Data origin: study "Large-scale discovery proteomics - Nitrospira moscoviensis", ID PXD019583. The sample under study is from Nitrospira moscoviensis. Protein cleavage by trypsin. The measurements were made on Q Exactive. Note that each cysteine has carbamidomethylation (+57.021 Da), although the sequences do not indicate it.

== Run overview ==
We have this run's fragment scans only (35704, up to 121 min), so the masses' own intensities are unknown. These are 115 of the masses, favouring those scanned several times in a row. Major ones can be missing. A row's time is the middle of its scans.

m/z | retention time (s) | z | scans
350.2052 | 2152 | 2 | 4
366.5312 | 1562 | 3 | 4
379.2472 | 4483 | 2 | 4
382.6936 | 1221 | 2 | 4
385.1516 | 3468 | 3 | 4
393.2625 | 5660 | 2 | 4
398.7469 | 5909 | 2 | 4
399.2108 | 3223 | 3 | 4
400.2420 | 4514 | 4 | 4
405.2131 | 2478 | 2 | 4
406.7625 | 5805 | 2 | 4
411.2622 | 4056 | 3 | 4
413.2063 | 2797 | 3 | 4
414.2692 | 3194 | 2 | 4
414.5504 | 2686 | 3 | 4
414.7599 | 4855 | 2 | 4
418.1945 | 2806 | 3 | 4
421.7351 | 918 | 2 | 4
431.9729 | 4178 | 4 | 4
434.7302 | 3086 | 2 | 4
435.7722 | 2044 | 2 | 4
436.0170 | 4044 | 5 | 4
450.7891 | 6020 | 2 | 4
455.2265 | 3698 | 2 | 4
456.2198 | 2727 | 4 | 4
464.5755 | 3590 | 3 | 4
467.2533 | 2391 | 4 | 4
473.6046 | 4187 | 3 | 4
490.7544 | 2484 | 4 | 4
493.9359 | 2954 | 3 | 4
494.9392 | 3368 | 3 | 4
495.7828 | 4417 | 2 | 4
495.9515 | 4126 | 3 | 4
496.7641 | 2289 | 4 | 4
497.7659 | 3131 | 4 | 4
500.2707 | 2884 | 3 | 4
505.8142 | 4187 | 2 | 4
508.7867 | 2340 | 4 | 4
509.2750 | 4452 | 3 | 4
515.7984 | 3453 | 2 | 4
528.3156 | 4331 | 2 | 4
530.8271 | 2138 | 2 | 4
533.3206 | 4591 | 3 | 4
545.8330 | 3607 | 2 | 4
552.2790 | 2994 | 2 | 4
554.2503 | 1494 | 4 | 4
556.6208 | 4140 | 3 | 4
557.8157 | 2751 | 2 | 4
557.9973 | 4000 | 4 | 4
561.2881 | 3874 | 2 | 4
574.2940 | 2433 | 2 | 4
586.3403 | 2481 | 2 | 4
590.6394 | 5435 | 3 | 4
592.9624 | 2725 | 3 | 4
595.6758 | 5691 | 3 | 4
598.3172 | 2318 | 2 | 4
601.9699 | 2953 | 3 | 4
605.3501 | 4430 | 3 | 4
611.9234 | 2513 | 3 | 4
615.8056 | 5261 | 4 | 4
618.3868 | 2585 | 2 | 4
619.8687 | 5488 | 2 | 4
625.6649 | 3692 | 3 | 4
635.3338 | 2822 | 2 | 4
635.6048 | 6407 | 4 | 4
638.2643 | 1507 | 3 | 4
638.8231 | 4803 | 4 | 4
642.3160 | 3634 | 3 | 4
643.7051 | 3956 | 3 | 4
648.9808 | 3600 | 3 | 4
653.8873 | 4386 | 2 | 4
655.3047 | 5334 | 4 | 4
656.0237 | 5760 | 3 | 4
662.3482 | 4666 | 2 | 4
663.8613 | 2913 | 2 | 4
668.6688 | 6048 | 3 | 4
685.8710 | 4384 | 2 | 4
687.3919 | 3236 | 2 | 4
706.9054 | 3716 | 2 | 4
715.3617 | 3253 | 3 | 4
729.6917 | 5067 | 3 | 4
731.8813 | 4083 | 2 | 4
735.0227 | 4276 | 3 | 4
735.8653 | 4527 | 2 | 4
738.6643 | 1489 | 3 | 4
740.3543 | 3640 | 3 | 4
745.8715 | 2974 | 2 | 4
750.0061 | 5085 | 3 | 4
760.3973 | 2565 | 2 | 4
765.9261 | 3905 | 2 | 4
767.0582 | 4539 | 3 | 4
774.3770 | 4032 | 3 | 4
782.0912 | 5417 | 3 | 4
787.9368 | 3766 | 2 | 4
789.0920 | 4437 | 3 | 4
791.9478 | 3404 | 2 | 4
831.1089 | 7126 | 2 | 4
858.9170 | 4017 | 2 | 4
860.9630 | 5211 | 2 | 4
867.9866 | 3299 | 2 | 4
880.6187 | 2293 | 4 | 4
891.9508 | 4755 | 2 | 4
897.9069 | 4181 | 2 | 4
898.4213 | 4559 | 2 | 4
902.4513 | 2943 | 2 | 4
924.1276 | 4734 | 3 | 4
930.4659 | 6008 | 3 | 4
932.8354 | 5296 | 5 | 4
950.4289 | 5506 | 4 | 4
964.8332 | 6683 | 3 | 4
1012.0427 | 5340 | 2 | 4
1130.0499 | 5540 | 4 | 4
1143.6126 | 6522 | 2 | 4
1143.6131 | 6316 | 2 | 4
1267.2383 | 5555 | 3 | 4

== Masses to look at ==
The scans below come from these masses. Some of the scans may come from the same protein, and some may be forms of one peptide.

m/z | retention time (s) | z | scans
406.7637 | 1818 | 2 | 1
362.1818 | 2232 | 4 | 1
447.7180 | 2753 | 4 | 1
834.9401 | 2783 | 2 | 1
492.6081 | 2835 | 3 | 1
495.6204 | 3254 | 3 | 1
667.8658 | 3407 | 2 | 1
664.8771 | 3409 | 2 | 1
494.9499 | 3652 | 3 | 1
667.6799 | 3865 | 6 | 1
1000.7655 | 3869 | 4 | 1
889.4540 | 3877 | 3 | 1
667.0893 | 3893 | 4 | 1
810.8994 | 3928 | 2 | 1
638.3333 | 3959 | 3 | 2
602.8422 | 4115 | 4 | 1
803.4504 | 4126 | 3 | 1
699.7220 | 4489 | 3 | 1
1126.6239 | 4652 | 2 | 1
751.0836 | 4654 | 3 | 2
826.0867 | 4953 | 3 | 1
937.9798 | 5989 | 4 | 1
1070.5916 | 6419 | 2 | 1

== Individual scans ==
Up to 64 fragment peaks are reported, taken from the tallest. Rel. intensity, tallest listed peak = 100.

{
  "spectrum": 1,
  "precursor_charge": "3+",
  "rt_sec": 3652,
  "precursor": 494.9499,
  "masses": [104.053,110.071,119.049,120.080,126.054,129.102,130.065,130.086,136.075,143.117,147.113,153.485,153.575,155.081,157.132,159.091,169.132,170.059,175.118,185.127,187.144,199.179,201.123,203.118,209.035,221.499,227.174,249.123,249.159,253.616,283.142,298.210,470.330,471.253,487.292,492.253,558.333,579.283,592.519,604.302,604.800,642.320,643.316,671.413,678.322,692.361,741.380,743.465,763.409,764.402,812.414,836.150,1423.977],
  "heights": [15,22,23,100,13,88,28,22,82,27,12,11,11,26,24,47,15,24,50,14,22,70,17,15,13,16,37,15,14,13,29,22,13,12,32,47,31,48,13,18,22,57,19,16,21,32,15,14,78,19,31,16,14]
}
Possible sequences:
1. ARADLDVALAQIAR, good
Assignments: 175.118 -> y_1; 487.292 -> y_4; 558.333 -> y_5; 671.413 -> y_6; 642.320 -> b_6; 741.380 -> b_7; 812.414 -> b_8

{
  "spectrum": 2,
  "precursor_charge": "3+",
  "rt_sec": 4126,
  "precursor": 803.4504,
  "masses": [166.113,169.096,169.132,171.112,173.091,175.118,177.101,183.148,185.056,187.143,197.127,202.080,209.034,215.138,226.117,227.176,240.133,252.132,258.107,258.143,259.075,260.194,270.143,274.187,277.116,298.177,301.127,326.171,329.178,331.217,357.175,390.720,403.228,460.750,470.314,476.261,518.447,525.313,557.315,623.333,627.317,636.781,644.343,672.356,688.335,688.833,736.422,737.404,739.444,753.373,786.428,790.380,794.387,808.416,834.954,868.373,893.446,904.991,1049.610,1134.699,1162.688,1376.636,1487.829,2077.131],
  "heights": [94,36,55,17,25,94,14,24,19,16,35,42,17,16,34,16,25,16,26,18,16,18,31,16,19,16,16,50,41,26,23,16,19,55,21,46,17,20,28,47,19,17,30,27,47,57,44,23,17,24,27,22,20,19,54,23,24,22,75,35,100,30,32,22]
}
Possible sequences:
1. AEGVLIRPAAALPVEIYSPERR selected as M+1, firm
Assignments: 175.118 -> y_1; 331.217 -> y_2; 166.113 -> y_2 2+; 557.315 -> y_4; 644.343 -> y_5; 460.750 -> y_7 2+; 623.333 -> y_10 2+; 786.428 -> y_14 2+; 834.954 -> y_15 2+; 736.422 -> y_20 3+; 258.107 -> b_3; 357.175 -> b_4; 739.444 -> b_7; 1049.610 -> b_11; 525.313 -> b_11 2+; 1162.688 -> b_12; 1487.829 -> b_15; 2077.131 -> b_20; 627.317 -> y_5-NH3; 790.380 -> y_6-NH3; 173.091 -> a_2; 329.178 -> a_4; 1134.699 -> a_12; 169.096 -> int PA; 169.132 -> int PV-CO; 197.127 -> int PV; 227.176 -> int LI; 240.133 -> int PAA; 326.171 -> int PVE

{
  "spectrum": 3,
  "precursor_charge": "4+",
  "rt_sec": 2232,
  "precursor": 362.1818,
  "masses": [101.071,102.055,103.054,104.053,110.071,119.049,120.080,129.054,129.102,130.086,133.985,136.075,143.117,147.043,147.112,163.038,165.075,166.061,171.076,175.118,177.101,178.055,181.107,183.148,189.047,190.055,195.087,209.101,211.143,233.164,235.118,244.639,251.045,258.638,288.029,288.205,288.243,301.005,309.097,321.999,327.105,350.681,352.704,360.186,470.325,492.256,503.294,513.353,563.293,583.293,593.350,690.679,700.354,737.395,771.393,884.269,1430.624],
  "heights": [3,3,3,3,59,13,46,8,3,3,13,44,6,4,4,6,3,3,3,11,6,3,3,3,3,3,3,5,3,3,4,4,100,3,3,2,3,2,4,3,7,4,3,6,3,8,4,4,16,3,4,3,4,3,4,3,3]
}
Possible sequences:
1. YGFHGIAHASMVR, firm
Assignments: 175.118 -> y_1; 492.256 -> y_4; 563.293 -> y_5; 700.354 -> y_6; 350.681 -> y_6 2+; 771.393 -> y_7; 360.186 -> y_10 3+; 181.107 -> int AH-CO; 195.087 -> int HG; 209.101 -> int AH; 104.053 -> imm(M); 110.071 -> imm(H); 120.080 -> imm(F); 136.075 -> imm(Y)

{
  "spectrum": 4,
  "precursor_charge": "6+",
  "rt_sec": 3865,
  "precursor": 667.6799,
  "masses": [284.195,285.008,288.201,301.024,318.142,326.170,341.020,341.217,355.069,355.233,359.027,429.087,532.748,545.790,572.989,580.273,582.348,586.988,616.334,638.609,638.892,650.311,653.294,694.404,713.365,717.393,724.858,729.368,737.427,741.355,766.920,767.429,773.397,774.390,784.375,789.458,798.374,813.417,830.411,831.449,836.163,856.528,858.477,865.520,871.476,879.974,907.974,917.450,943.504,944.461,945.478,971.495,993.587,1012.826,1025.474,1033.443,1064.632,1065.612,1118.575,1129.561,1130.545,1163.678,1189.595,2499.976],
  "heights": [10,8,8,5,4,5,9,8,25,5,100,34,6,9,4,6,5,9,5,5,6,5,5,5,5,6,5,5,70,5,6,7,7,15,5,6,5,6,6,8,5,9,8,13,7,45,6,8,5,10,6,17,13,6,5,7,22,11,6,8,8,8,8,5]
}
Possible sequences:
1. LASTLQVLHYDEGAHEGGHGSVYTAQLVAQKPARPSPL selected as M+3, tentative
Assignments: 737.427 -> y_7; 865.520 -> y_8; 993.587 -> y_9; 1064.632 -> y_10; 1163.678 -> y_11; 582.348 -> y_11 2+; 638.892 -> y_12 2+; 694.404 -> y_13-NH3 2+; 741.355 -> b_14-NH3 2+; 284.195 -> int LVA; 341.217 -> int LQV

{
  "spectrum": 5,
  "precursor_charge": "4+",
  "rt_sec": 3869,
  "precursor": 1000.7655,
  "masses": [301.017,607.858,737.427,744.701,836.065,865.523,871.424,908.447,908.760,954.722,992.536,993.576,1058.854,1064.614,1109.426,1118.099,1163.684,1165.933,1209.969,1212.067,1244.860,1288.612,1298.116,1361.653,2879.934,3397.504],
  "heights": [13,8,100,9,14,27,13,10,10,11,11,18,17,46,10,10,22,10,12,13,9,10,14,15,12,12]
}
Possible sequences:
1. LASTLQVLHYDEGAHEGGHGSVYTAQLVAQKPARPSPL selected as M+2, tentative
2. LASTLQVLHYDEGAHEGGHGSVYTAQ(+0.98)LVAQKPARPSPL selected as M+1, speculative
Either deamidation, or the instrument picked a heavier isotope.
Assignments (best match): 737.427 -> y_7; 865.523 -> y_8; 993.576 -> y_9; 1064.614 -> y_10; 1163.684 -> y_11; 1361.653 -> b_26 2+; 1288.612 -> b_25-H2O 2+

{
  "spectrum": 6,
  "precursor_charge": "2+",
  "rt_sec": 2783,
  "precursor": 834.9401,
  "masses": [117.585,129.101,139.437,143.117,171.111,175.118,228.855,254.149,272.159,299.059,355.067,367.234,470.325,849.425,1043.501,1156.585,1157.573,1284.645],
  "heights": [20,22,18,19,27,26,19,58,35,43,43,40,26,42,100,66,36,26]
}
Possible sequences:
1. AVTLQLGHGCSVTAVR, good
Assignments: 175.118 -> y_1; 849.425 -> y_8; 1043.501 -> y_10; 1156.585 -> y_11; 1284.645 -> y_12; 171.111 -> b_2; 272.159 -> b_3; 254.149 -> b_3-H2O; 367.234 -> b_4-H2O; 143.117 -> a_2

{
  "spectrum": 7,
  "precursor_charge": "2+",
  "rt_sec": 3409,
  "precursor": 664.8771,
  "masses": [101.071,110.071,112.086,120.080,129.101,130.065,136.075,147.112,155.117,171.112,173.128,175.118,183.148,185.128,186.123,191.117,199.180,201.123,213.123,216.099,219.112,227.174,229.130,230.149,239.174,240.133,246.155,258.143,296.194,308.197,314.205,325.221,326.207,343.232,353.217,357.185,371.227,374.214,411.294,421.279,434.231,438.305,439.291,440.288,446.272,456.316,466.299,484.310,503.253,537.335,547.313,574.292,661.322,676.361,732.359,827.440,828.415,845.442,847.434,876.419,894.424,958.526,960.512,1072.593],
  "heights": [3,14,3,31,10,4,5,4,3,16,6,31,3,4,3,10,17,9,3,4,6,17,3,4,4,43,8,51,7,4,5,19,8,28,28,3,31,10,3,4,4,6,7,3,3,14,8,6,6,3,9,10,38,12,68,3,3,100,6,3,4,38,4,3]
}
Possible sequences:
1. LGSLIIASAEQAR, firm
Assignments: 175.118 -> y_1; 246.155 -> y_2; 374.214 -> y_3; 503.253 -> y_4; 574.292 -> y_5; 661.322 -> y_6; 732.359 -> y_7; 845.442 -> y_8; 958.526 -> y_9; 171.112 -> b_2; 258.143 -> b_3; 371.227 -> b_4; 484.310 -> b_5; 229.130 -> y_2-NH3; 357.185 -> y_3-NH3; 827.440 -> y_8-H2O; 828.415 -> y_8-NH3; 240.133 -> b_3-H2O; 353.217 -> b_4-H2O; 466.299 -> b_5-H2O; 230.149 -> a_3; 343.232 -> a_4; 456.316 -> a_5; 173.128 -> int SL-CO; 185.128 -> int IA; 199.180 -> int LI-CO; 201.123 -> int SL; 227.174 -> int LI; 296.194 -> int SLI-H2O; 314.205 -> int SLI; 411.294 -> int LIIA; 101.071 -> imm(Q); 112.086 -> imm(R-NH3)

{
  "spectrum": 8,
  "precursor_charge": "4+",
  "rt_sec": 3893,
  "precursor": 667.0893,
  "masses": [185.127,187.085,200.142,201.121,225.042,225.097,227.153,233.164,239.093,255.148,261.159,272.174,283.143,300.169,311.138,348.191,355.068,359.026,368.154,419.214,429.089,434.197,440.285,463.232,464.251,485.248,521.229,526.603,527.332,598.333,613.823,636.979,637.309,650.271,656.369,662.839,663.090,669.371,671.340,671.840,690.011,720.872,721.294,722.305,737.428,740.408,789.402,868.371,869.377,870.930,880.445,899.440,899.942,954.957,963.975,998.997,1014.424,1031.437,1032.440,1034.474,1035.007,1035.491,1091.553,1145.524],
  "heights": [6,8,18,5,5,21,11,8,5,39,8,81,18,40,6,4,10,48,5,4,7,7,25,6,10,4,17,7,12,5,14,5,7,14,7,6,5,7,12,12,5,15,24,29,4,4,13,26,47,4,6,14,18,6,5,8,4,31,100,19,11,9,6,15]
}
Possible sequences:
1. HSLFLAAQGYHVDAIDRDEPALAR, firm
Assignments: 527.332 -> y_5; 656.369 -> y_6; 464.251 -> y_8 2+; 613.823 -> y_11 2+; 671.340 -> y_12 2+; 720.872 -> y_13 2+; 789.402 -> y_14 2+; 526.603 -> y_14 3+; 870.930 -> y_15 2+; 899.440 -> y_16 2+; 998.997 -> y_18 2+; 690.011 -> y_19 3+; 225.097 -> b_2; 485.248 -> b_4; 598.333 -> b_5; 669.371 -> b_6; 740.408 -> b_7; 662.839 -> b_12 2+; 954.957 -> y_17-NH3 2+; 671.840 -> y_12 2+ iso1; 899.942 -> y_16 2+ iso1
Probable second peptide in the scan: WLYFAESGSDR/2 at m/z 665.80, with 300.169 -> b_2; 434.197 -> y_4; 463.232 -> b_3; 521.229 -> y_5; 650.271 -> y_6; 868.371 -> y_8; 1031.437 -> y_9

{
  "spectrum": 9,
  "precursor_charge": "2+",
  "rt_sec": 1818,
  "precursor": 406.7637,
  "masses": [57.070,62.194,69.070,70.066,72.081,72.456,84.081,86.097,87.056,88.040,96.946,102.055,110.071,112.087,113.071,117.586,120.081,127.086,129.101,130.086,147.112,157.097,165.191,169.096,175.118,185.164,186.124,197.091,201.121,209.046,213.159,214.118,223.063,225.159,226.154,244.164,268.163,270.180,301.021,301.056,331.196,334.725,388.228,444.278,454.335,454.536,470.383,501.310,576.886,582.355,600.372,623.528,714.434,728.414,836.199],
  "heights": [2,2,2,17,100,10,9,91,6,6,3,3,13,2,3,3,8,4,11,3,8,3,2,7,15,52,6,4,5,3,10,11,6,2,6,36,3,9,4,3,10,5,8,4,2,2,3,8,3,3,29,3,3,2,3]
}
Possible sequences:
1. VIGVLSPK, firm
Assignments: 147.112 -> y_1; 244.164 -> y_2; 331.196 -> y_3; 444.278 -> y_4; 600.372 -> y_6; 213.159 -> b_2; 270.180 -> b_3; 129.101 -> y_1-H2O; 130.086 -> y_1-NH3; 226.154 -> y_2-H2O; 582.355 -> y_6-H2O; 185.164 -> a_2; 157.097 -> int GV; 201.121 -> int LS; 70.066 -> imm(P); 72.081 -> imm(V); 84.081 -> imm(K-NH3); 86.097 -> imm(L/I)

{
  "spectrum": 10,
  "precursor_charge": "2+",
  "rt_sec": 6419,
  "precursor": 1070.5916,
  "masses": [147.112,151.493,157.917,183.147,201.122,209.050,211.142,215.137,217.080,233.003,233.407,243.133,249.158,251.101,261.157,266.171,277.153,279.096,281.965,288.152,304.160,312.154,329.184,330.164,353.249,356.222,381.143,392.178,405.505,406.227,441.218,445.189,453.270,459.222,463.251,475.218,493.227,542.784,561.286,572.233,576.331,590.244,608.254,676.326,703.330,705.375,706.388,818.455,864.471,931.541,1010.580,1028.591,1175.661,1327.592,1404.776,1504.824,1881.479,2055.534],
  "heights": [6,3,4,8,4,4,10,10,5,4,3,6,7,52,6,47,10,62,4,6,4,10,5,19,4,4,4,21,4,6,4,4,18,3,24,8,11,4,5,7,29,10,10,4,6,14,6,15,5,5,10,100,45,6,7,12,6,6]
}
Possible sequences: none found

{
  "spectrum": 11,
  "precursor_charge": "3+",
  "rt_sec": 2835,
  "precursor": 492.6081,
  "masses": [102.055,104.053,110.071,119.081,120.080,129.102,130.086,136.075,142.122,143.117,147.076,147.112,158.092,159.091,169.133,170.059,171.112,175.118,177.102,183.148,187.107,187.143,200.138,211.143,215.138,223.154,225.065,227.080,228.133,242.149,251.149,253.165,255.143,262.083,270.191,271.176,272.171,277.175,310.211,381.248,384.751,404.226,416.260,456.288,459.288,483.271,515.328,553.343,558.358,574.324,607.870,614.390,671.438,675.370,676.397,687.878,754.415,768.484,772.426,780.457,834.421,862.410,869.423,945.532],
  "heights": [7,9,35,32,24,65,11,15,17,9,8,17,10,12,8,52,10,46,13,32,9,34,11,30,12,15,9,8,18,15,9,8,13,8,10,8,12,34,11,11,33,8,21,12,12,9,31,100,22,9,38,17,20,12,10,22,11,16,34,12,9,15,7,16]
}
Possible sequences:
1. TCIRPYAVVQLR, firm
Assignments: 175.118 -> y_1; 416.260 -> y_3; 515.328 -> y_4; 614.390 -> y_5; 945.532 -> y_8; 607.870 -> y_10 2+; 687.878 -> y_11 2+; 262.083 -> b_2; 862.410 -> b_7; 158.092 -> y_1-NH3; 270.191 -> y_2-H2O; 271.176 -> y_2-NH3; 834.421 -> a_7; 136.075 -> imm(Y)

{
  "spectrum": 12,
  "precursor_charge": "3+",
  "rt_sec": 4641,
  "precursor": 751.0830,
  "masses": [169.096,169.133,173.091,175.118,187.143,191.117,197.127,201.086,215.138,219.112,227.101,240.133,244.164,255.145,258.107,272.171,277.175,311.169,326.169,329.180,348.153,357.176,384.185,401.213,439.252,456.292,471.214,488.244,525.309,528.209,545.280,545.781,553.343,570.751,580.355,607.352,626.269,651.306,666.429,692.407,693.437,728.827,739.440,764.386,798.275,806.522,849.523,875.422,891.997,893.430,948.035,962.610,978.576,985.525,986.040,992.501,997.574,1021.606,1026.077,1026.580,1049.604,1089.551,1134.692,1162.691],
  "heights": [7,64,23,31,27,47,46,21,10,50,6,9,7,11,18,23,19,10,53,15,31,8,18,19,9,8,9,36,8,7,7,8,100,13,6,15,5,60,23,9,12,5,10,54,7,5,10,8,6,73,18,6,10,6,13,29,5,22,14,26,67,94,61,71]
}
Possible sequences:
1. AEGVLIRPAAALPVEIYSPER, firm
Assignments: 175.118 -> y_1; 401.213 -> y_3; 488.244 -> y_4; 651.306 -> y_5; 764.386 -> y_6; 893.430 -> y_7; 992.501 -> y_8; 1089.551 -> y_9; 545.280 -> y_9 2+; 948.035 -> y_17 2+; 997.574 -> y_18 2+; 1026.077 -> y_19 2+; 201.086 -> b_2; 258.107 -> b_3; 357.176 -> b_4; 739.440 -> b_7; 978.576 -> b_10; 1049.604 -> b_11; 525.309 -> b_11 2+; 1162.691 -> b_12; 384.185 -> y_3-NH3; 471.214 -> y_4-NH3; 875.422 -> y_7-H2O; 173.091 -> a_2; 329.180 -> a_4; 1021.606 -> a_11; 1134.692 -> a_12; 169.096 -> int PA; 169.133 -> int PV-CO; 197.127 -> int PV; 227.101 -> int PE; 240.133 -> int PAA; 311.169 -> int PAAA; 326.169 -> int PVE; 348.153 -> int YSP; 439.252 -> int LPVE; 545.781 -> y_9 2+ iso1; 1026.580 -> y_19 2+ iso1

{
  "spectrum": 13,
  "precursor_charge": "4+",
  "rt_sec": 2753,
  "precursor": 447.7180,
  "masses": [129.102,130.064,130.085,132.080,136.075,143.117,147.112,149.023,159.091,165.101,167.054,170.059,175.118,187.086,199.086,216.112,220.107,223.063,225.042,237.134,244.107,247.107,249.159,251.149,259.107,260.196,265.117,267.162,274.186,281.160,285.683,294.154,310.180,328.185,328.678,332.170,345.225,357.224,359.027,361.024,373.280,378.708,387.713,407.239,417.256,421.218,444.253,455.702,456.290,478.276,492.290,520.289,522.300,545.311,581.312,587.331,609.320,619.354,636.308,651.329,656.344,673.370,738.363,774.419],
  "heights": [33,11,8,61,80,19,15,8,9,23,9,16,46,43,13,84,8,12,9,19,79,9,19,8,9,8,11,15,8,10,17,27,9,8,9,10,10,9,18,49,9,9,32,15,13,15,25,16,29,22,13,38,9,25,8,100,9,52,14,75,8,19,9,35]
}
Possible sequences: none found

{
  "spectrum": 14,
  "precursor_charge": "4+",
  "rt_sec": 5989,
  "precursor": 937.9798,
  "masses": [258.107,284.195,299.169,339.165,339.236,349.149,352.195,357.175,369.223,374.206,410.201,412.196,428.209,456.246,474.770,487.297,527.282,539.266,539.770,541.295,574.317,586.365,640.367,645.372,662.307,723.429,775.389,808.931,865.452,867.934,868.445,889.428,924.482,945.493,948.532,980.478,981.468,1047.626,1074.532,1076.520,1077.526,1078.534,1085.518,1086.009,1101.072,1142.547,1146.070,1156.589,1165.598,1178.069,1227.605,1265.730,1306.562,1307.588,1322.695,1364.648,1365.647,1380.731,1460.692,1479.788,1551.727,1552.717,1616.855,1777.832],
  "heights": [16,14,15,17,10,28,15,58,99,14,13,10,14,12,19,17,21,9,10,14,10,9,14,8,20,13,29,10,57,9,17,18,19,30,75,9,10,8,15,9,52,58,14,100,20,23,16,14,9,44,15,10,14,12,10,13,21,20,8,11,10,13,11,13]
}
Possible sequences:
1. GQYLNEGTQLTTLQGIDEAVHVDFAVPQHVAAGLR selected as M+1, good
Assignments: 487.297 -> y_5; 586.365 -> y_6; 723.429 -> y_7; 948.532 -> y_9; 474.770 -> y_9 2+; 1380.731 -> y_13; 1479.788 -> y_14; 1616.855 -> y_15; 808.931 -> y_15 2+; 1101.072 -> y_21 2+; 1322.695 -> y_25 2+; 349.149 -> b_3; 1156.589 -> y_22-NH3 2+; 299.169 -> int LQG; 339.165 -> int LNE-H2O; 357.175 -> int LNE

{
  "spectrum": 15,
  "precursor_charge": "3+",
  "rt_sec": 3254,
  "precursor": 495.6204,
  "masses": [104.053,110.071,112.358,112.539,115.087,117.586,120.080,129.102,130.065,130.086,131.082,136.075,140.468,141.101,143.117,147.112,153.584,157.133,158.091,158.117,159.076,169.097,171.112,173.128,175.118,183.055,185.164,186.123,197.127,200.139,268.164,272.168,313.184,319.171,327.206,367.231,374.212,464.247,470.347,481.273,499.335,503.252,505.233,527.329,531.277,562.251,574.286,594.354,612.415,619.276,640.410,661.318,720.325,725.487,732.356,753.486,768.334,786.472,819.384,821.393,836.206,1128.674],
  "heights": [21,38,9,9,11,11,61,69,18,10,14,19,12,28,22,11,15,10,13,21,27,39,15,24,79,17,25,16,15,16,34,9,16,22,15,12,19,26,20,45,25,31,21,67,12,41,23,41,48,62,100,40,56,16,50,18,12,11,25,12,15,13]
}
Against scan 7, the neutral mass is about 156.10 Da heavier. The peaks in common include scan 7's y_1, y_3, y_4, y_5, y_6 and y_7. Shifted by that mass: scan 7's b_2 to 327.206 (b_3 here), b_4 to 527.329 (b_5 here), b_5 to 640.410 (b_6 here).
Possible sequences:
1. RLGSLIIASAEQAR, firm
Assignments: 175.118 -> y_1; 374.212 -> y_3; 503.252 -> y_4; 574.286 -> y_5; 661.318 -> y_6; 732.356 -> y_7; 327.206 -> b_3; 527.329 -> b_5; 640.410 -> b_6; 753.486 -> b_7; 158.091 -> y_1-NH3; 612.415 -> a_6

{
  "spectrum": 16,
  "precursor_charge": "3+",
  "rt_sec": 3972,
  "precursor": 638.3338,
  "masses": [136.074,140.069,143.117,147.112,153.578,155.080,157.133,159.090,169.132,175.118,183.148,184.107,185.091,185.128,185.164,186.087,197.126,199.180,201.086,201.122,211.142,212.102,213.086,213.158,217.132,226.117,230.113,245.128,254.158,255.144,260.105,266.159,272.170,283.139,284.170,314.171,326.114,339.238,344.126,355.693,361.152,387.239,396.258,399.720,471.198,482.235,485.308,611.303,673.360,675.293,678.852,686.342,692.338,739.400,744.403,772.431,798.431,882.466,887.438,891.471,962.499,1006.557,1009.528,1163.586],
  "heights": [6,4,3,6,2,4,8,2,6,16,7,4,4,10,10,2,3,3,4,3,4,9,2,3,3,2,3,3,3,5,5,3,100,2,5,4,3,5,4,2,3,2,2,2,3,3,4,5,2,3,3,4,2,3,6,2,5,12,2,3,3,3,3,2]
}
Possible sequences:
1. QTMQFGPLKPVGLEDPR, good
Assignments: 175.118 -> y_1; 272.170 -> y_2; 686.342 -> y_6; 882.466 -> y_8; 230.113 -> b_2; 361.152 -> b_3; 254.158 -> y_2-H2O; 255.144 -> y_2-NH3; 212.102 -> b_2-H2O; 213.086 -> b_2-NH3; 344.126 -> b_3-NH3; 471.198 -> b_4-H2O; 675.293 -> b_6-H2O; 155.080 -> int GP; 169.132 -> int PV-CO; 183.148 -> int PL-CO; 197.126 -> int PV; 211.142 -> int PL; 260.105 -> int MQ; 339.238 -> int PLK; 396.258 -> int GPLK; 611.303 -> int PVGLED

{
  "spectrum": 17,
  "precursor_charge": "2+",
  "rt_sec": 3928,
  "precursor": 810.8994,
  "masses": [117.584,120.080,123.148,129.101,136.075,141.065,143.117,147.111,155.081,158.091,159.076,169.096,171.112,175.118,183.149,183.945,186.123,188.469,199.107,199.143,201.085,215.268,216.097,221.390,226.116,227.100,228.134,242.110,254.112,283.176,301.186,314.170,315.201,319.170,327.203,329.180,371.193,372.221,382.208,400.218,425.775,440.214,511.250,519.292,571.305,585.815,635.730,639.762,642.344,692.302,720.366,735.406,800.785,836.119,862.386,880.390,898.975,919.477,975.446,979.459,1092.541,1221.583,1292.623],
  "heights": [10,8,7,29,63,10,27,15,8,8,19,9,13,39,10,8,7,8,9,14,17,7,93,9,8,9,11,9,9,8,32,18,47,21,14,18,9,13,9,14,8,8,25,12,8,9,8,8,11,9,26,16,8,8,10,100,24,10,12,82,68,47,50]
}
Possible sequences:
1. TGGLAELVCSNSLGSR, firm
Assignments: 175.118 -> y_1; 319.170 -> y_3; 519.292 -> y_5; 720.366 -> y_7; 880.390 -> y_8; 979.459 -> y_9; 1092.541 -> y_10; 1221.583 -> y_11; 1292.623 -> y_12; 159.076 -> b_2; 216.097 -> b_3; 329.180 -> b_4; 400.218 -> b_5; 642.344 -> b_7; 158.091 -> y_1-NH3; 862.386 -> y_8-H2O; 141.065 -> b_2-H2O; 382.208 -> b_5-H2O; 511.250 -> b_6-H2O; 301.186 -> a_4; 372.221 -> a_5; 143.117 -> int GL-CO; 171.112 -> int GL; 201.085 -> int AE; 228.134 -> int GGL; 314.170 -> int LAE; 371.193 -> int GLAE

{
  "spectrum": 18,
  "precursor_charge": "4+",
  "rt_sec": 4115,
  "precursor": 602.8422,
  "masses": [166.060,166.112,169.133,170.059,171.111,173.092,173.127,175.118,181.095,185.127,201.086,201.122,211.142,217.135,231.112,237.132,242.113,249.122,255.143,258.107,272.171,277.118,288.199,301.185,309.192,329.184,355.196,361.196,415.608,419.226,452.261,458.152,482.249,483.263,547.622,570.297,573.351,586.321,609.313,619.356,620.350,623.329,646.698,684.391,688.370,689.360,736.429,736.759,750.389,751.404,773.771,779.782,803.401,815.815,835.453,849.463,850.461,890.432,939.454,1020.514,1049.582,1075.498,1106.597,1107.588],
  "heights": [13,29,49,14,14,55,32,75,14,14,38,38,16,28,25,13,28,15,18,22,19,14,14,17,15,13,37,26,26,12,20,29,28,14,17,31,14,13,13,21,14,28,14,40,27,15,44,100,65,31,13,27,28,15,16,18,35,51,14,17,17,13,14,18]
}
Possible sequences: no reliable match

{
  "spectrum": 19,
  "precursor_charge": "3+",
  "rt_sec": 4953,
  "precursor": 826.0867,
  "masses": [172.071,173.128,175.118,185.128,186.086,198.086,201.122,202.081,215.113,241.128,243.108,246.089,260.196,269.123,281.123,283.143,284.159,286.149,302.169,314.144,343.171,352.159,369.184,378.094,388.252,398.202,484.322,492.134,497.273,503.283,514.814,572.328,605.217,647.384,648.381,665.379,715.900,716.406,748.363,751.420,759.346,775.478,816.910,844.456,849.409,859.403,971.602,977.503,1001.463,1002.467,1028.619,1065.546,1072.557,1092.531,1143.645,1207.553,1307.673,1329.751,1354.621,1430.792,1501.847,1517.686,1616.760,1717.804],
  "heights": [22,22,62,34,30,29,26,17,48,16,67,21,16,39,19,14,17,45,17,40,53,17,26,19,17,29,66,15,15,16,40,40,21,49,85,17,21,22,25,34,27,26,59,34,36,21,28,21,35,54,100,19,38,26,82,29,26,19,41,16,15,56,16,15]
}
Possible sequences: unassigned
A peptide near this m/z would explain some peaks: AGGGAMNSLTVYFDDKTNMDQLK/3 at m/z 826.05, with 186.086 -> b_3; 243.108 -> b_4; 260.196 -> y_2; 314.144 -> b_5; 503.283 -> y_4; 748.363 -> y_6; 759.346 -> b_9; 849.409 -> y_7; 977.503 -> y_8; 1092.531 -> y_9; 1517.686 -> y_12; 1616.760 -> y_13; 1717.804 -> y_14

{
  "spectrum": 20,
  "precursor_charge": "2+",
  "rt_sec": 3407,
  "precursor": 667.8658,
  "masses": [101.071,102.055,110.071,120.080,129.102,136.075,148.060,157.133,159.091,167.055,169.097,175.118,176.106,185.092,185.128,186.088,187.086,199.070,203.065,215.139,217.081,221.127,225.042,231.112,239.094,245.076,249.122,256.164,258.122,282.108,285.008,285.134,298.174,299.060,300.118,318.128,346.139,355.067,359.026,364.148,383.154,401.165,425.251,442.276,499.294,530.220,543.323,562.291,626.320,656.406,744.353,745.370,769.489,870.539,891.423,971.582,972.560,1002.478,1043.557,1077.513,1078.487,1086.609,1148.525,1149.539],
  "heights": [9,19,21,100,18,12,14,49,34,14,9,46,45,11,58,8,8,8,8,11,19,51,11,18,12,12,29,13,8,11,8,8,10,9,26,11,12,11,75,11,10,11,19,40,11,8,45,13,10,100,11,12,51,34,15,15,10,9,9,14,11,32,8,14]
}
Possible sequences:
1. FTDTTILTPAVR, firm
Assignments: 175.118 -> y_1; 442.276 -> y_4; 543.323 -> y_5; 656.406 -> y_6; 769.489 -> y_7; 870.539 -> y_8; 971.582 -> y_9; 1086.609 -> y_10; 249.122 -> b_2; 364.148 -> b_3; 425.251 -> y_4-NH3; 231.112 -> b_2-H2O; 346.139 -> b_3-H2O; 221.127 -> a_2; 169.097 -> int PA; 199.070 -> int TD-H2O; 215.139 -> int TI; 217.081 -> int TD; 300.118 -> int TDT-H2O; 318.128 -> int TDT; 120.080 -> imm(F)

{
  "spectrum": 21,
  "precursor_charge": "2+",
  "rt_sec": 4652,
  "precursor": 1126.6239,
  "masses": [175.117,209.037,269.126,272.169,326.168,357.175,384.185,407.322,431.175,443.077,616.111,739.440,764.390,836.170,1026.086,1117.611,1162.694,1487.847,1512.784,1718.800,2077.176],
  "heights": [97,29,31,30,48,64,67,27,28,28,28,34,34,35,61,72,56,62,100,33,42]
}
Possible sequences:
1. AEGVLIRPAAALPVEIYSPER selected as M+1, good
Assignments: 175.117 -> y_1; 764.390 -> y_6; 1512.784 -> y_14; 1026.086 -> y_19 2+; 357.175 -> b_4; 739.440 -> b_7; 1162.694 -> b_12; 1487.847 -> b_15; 384.185 -> y_3-NH3; 1117.611 -> precursor-NH3 2+; 326.168 -> int PVE

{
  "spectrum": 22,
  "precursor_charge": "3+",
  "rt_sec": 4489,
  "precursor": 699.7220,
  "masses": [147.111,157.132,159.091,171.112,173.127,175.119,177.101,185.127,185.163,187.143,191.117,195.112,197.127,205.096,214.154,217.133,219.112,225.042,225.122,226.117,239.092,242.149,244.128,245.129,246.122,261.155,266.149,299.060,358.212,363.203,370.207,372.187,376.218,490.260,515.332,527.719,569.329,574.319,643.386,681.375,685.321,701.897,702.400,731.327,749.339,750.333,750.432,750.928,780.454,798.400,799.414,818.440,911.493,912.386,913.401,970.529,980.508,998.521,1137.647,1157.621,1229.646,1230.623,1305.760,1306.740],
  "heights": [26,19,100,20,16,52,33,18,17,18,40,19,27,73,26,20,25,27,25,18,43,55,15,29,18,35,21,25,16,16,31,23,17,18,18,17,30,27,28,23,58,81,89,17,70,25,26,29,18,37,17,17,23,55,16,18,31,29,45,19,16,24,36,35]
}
Possible sequences:
1. LQQIDPPPAPFLVQQLHR, firm
Assignments: 175.119 -> y_1; 681.375 -> y_5; 780.454 -> y_6; 1137.647 -> y_9; 569.329 -> y_9 2+; 701.897 -> y_12 2+; 750.432 -> y_13 2+; 242.149 -> b_2; 370.207 -> b_3; 799.414 -> y_14-NH3 2+; 225.122 -> b_2-NH3; 214.154 -> a_2; 266.149 -> int PPA; 358.212 -> int PFL; 363.203 -> int PPPA; 702.400 -> y_12 2+ iso1; 750.928 -> y_13 2+ iso1
Probable second peptide in the scan: GDRVQEILSWYGSDNAGTK/3 at m/z 699.34, with 147.111 -> y_1; 376.218 -> y_4; 490.260 -> y_5; 685.321 -> b_6; 749.339 -> y_8; 911.493 -> b_8; 998.521 -> b_9

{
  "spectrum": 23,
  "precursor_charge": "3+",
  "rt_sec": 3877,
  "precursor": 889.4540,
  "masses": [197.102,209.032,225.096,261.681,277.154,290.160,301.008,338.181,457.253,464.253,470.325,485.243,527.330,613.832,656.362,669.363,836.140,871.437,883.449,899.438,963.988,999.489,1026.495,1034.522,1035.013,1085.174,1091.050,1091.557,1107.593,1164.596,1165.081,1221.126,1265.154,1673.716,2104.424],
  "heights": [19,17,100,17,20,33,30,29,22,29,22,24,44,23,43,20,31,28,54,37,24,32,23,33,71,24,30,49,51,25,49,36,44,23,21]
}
Possible sequences:
1. HSLFLAAQGYHVDAIDRDEPALAR selected as M+1, good
Assignments: 527.330 -> y_5; 656.362 -> y_6; 464.253 -> y_8 2+; 613.832 -> y_11 2+; 899.438 -> y_16 2+; 1034.522 -> y_19 2+; 1091.050 -> y_20 2+; 1164.596 -> y_21 2+; 1221.126 -> y_22 2+; 225.096 -> b_2; 338.181 -> b_3; 485.243 -> b_4; 669.363 -> b_6; 197.102 -> a_2; 457.253 -> a_4; 883.449 -> precursor-NH3 3+; 1091.557 -> y_20 2+ iso1

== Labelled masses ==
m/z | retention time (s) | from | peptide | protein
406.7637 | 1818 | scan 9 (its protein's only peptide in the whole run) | VIGVLSPK | macC (rests on one peptide)
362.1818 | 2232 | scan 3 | YGFHGIAHASMVR | ackA
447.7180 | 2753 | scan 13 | unknown | -
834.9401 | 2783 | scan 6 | AVTLQLGHGCSVTAVR | ackA
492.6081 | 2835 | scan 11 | TCIRPYAVVQLR | trmFO
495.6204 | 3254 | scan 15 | RLGSLIIASAEQAR | trmFO
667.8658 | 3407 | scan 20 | FTDTTILTPAVR | ackA
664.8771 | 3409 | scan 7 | LGSLIIASAEQAR | trmFO
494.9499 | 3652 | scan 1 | ARADLDVALAQIAR | Putative RND efflux system, membrane fusion protein (A0A0K2G6B4)
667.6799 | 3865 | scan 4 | LASTLQVLHYDEGAHEGGHGSVYTAQLVAQKPARPSPL selected as M+3 (uncertain) | 7,8-dihydroneopterin aldolase (A0A0K2GA86), if the peptide is right
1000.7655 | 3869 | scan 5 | LASTLQVLHYDEGAHEGGHGSVYTAQLVAQKPARPSPL selected as M+2 (uncertain) | 7,8-dihydroneopterin aldolase (A0A0K2GA86), if the peptide is right
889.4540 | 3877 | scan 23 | HSLFLAAQGYHVDAIDRDEPALAR selected as M+1 | 7,8-dihydroneopterin aldolase (A0A0K2GA86)
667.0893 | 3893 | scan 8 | HSLFLAAQGYHVDAIDRDEPALAR | 7,8-dihydroneopterin aldolase (A0A0K2GA86)
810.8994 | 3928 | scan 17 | TGGLAELVCSNSLGSR | trmFO
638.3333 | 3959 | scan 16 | QTMQFGPLKPVGLEDPR | trmFO
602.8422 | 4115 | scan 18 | unknown | -
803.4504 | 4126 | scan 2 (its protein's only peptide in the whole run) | AEGVLIRPAAALPVEIYSPERR selected as M+1 | SpoVT-AbrB domain-containing protein (A0A0K2GF10) (rests on one peptide)
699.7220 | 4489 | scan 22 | LQQIDPPPAPFLVQQLHR | 7,8-dihydroneopterin aldolase (A0A0K2GA86)
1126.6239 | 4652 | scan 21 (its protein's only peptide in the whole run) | AEGVLIRPAAALPVEIYSPER selected as M+1 | SpoVT-AbrB domain-containing protein (A0A0K2GF10) (rests on one peptide)
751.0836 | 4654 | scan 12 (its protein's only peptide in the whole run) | AEGVLIRPAAALPVEIYSPER | SpoVT-AbrB domain-containing protein (A0A0K2GF10) (rests on one peptide)
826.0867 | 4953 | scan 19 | unknown | -
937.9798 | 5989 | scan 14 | GQYLNEGTQLTTLQGIDEAVHVDFAVPQHVAAGLR selected as M+1 | Putative RND efflux system, membrane fusion protein (A0A0K2G6B4)
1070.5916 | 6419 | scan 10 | unknown | -

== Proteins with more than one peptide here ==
- Scans 1 and 14: 2 peptides of Putative RND efflux system, membrane fusion protein (NITMOv2_0021, A0A0K2G6B4). These scans cover residues 147-160 and 186-220 of its 375 residues.
- Scans 2, 12 and 21: 2 peptides of SpoVT-AbrB domain-containing protein (NITMOv2_3142, A0A0K2GF10). These scans cover residues 38-59 of its 98 residues.
- Scans 3, 6 and 20: 3 peptides of Acetate kinase (ackA, A0A0K2GDC4). These scans cover residues 94-105, 173-185 and 200-215 of its 401 residues.
- Scans 7, 11, 15, 16 and 17: 5 peptides of Methylenetetrahydrofolate--tRNA-(uracil-5-)-methyltransferase TrmFO (trmFO, A0A0K2G6Q1). These scans cover residues 44-59, 74-87 and 238-266 of its 438 residues.
- Scans 8, 22 and 23: 2 peptides of 7,8-dihydroneopterin aldolase (NITMOv2_1436, A0A0K2GA86). These scans cover residues 124-141 and 157-180 of its 310 residues. Scans 4 and 5 may belong here too.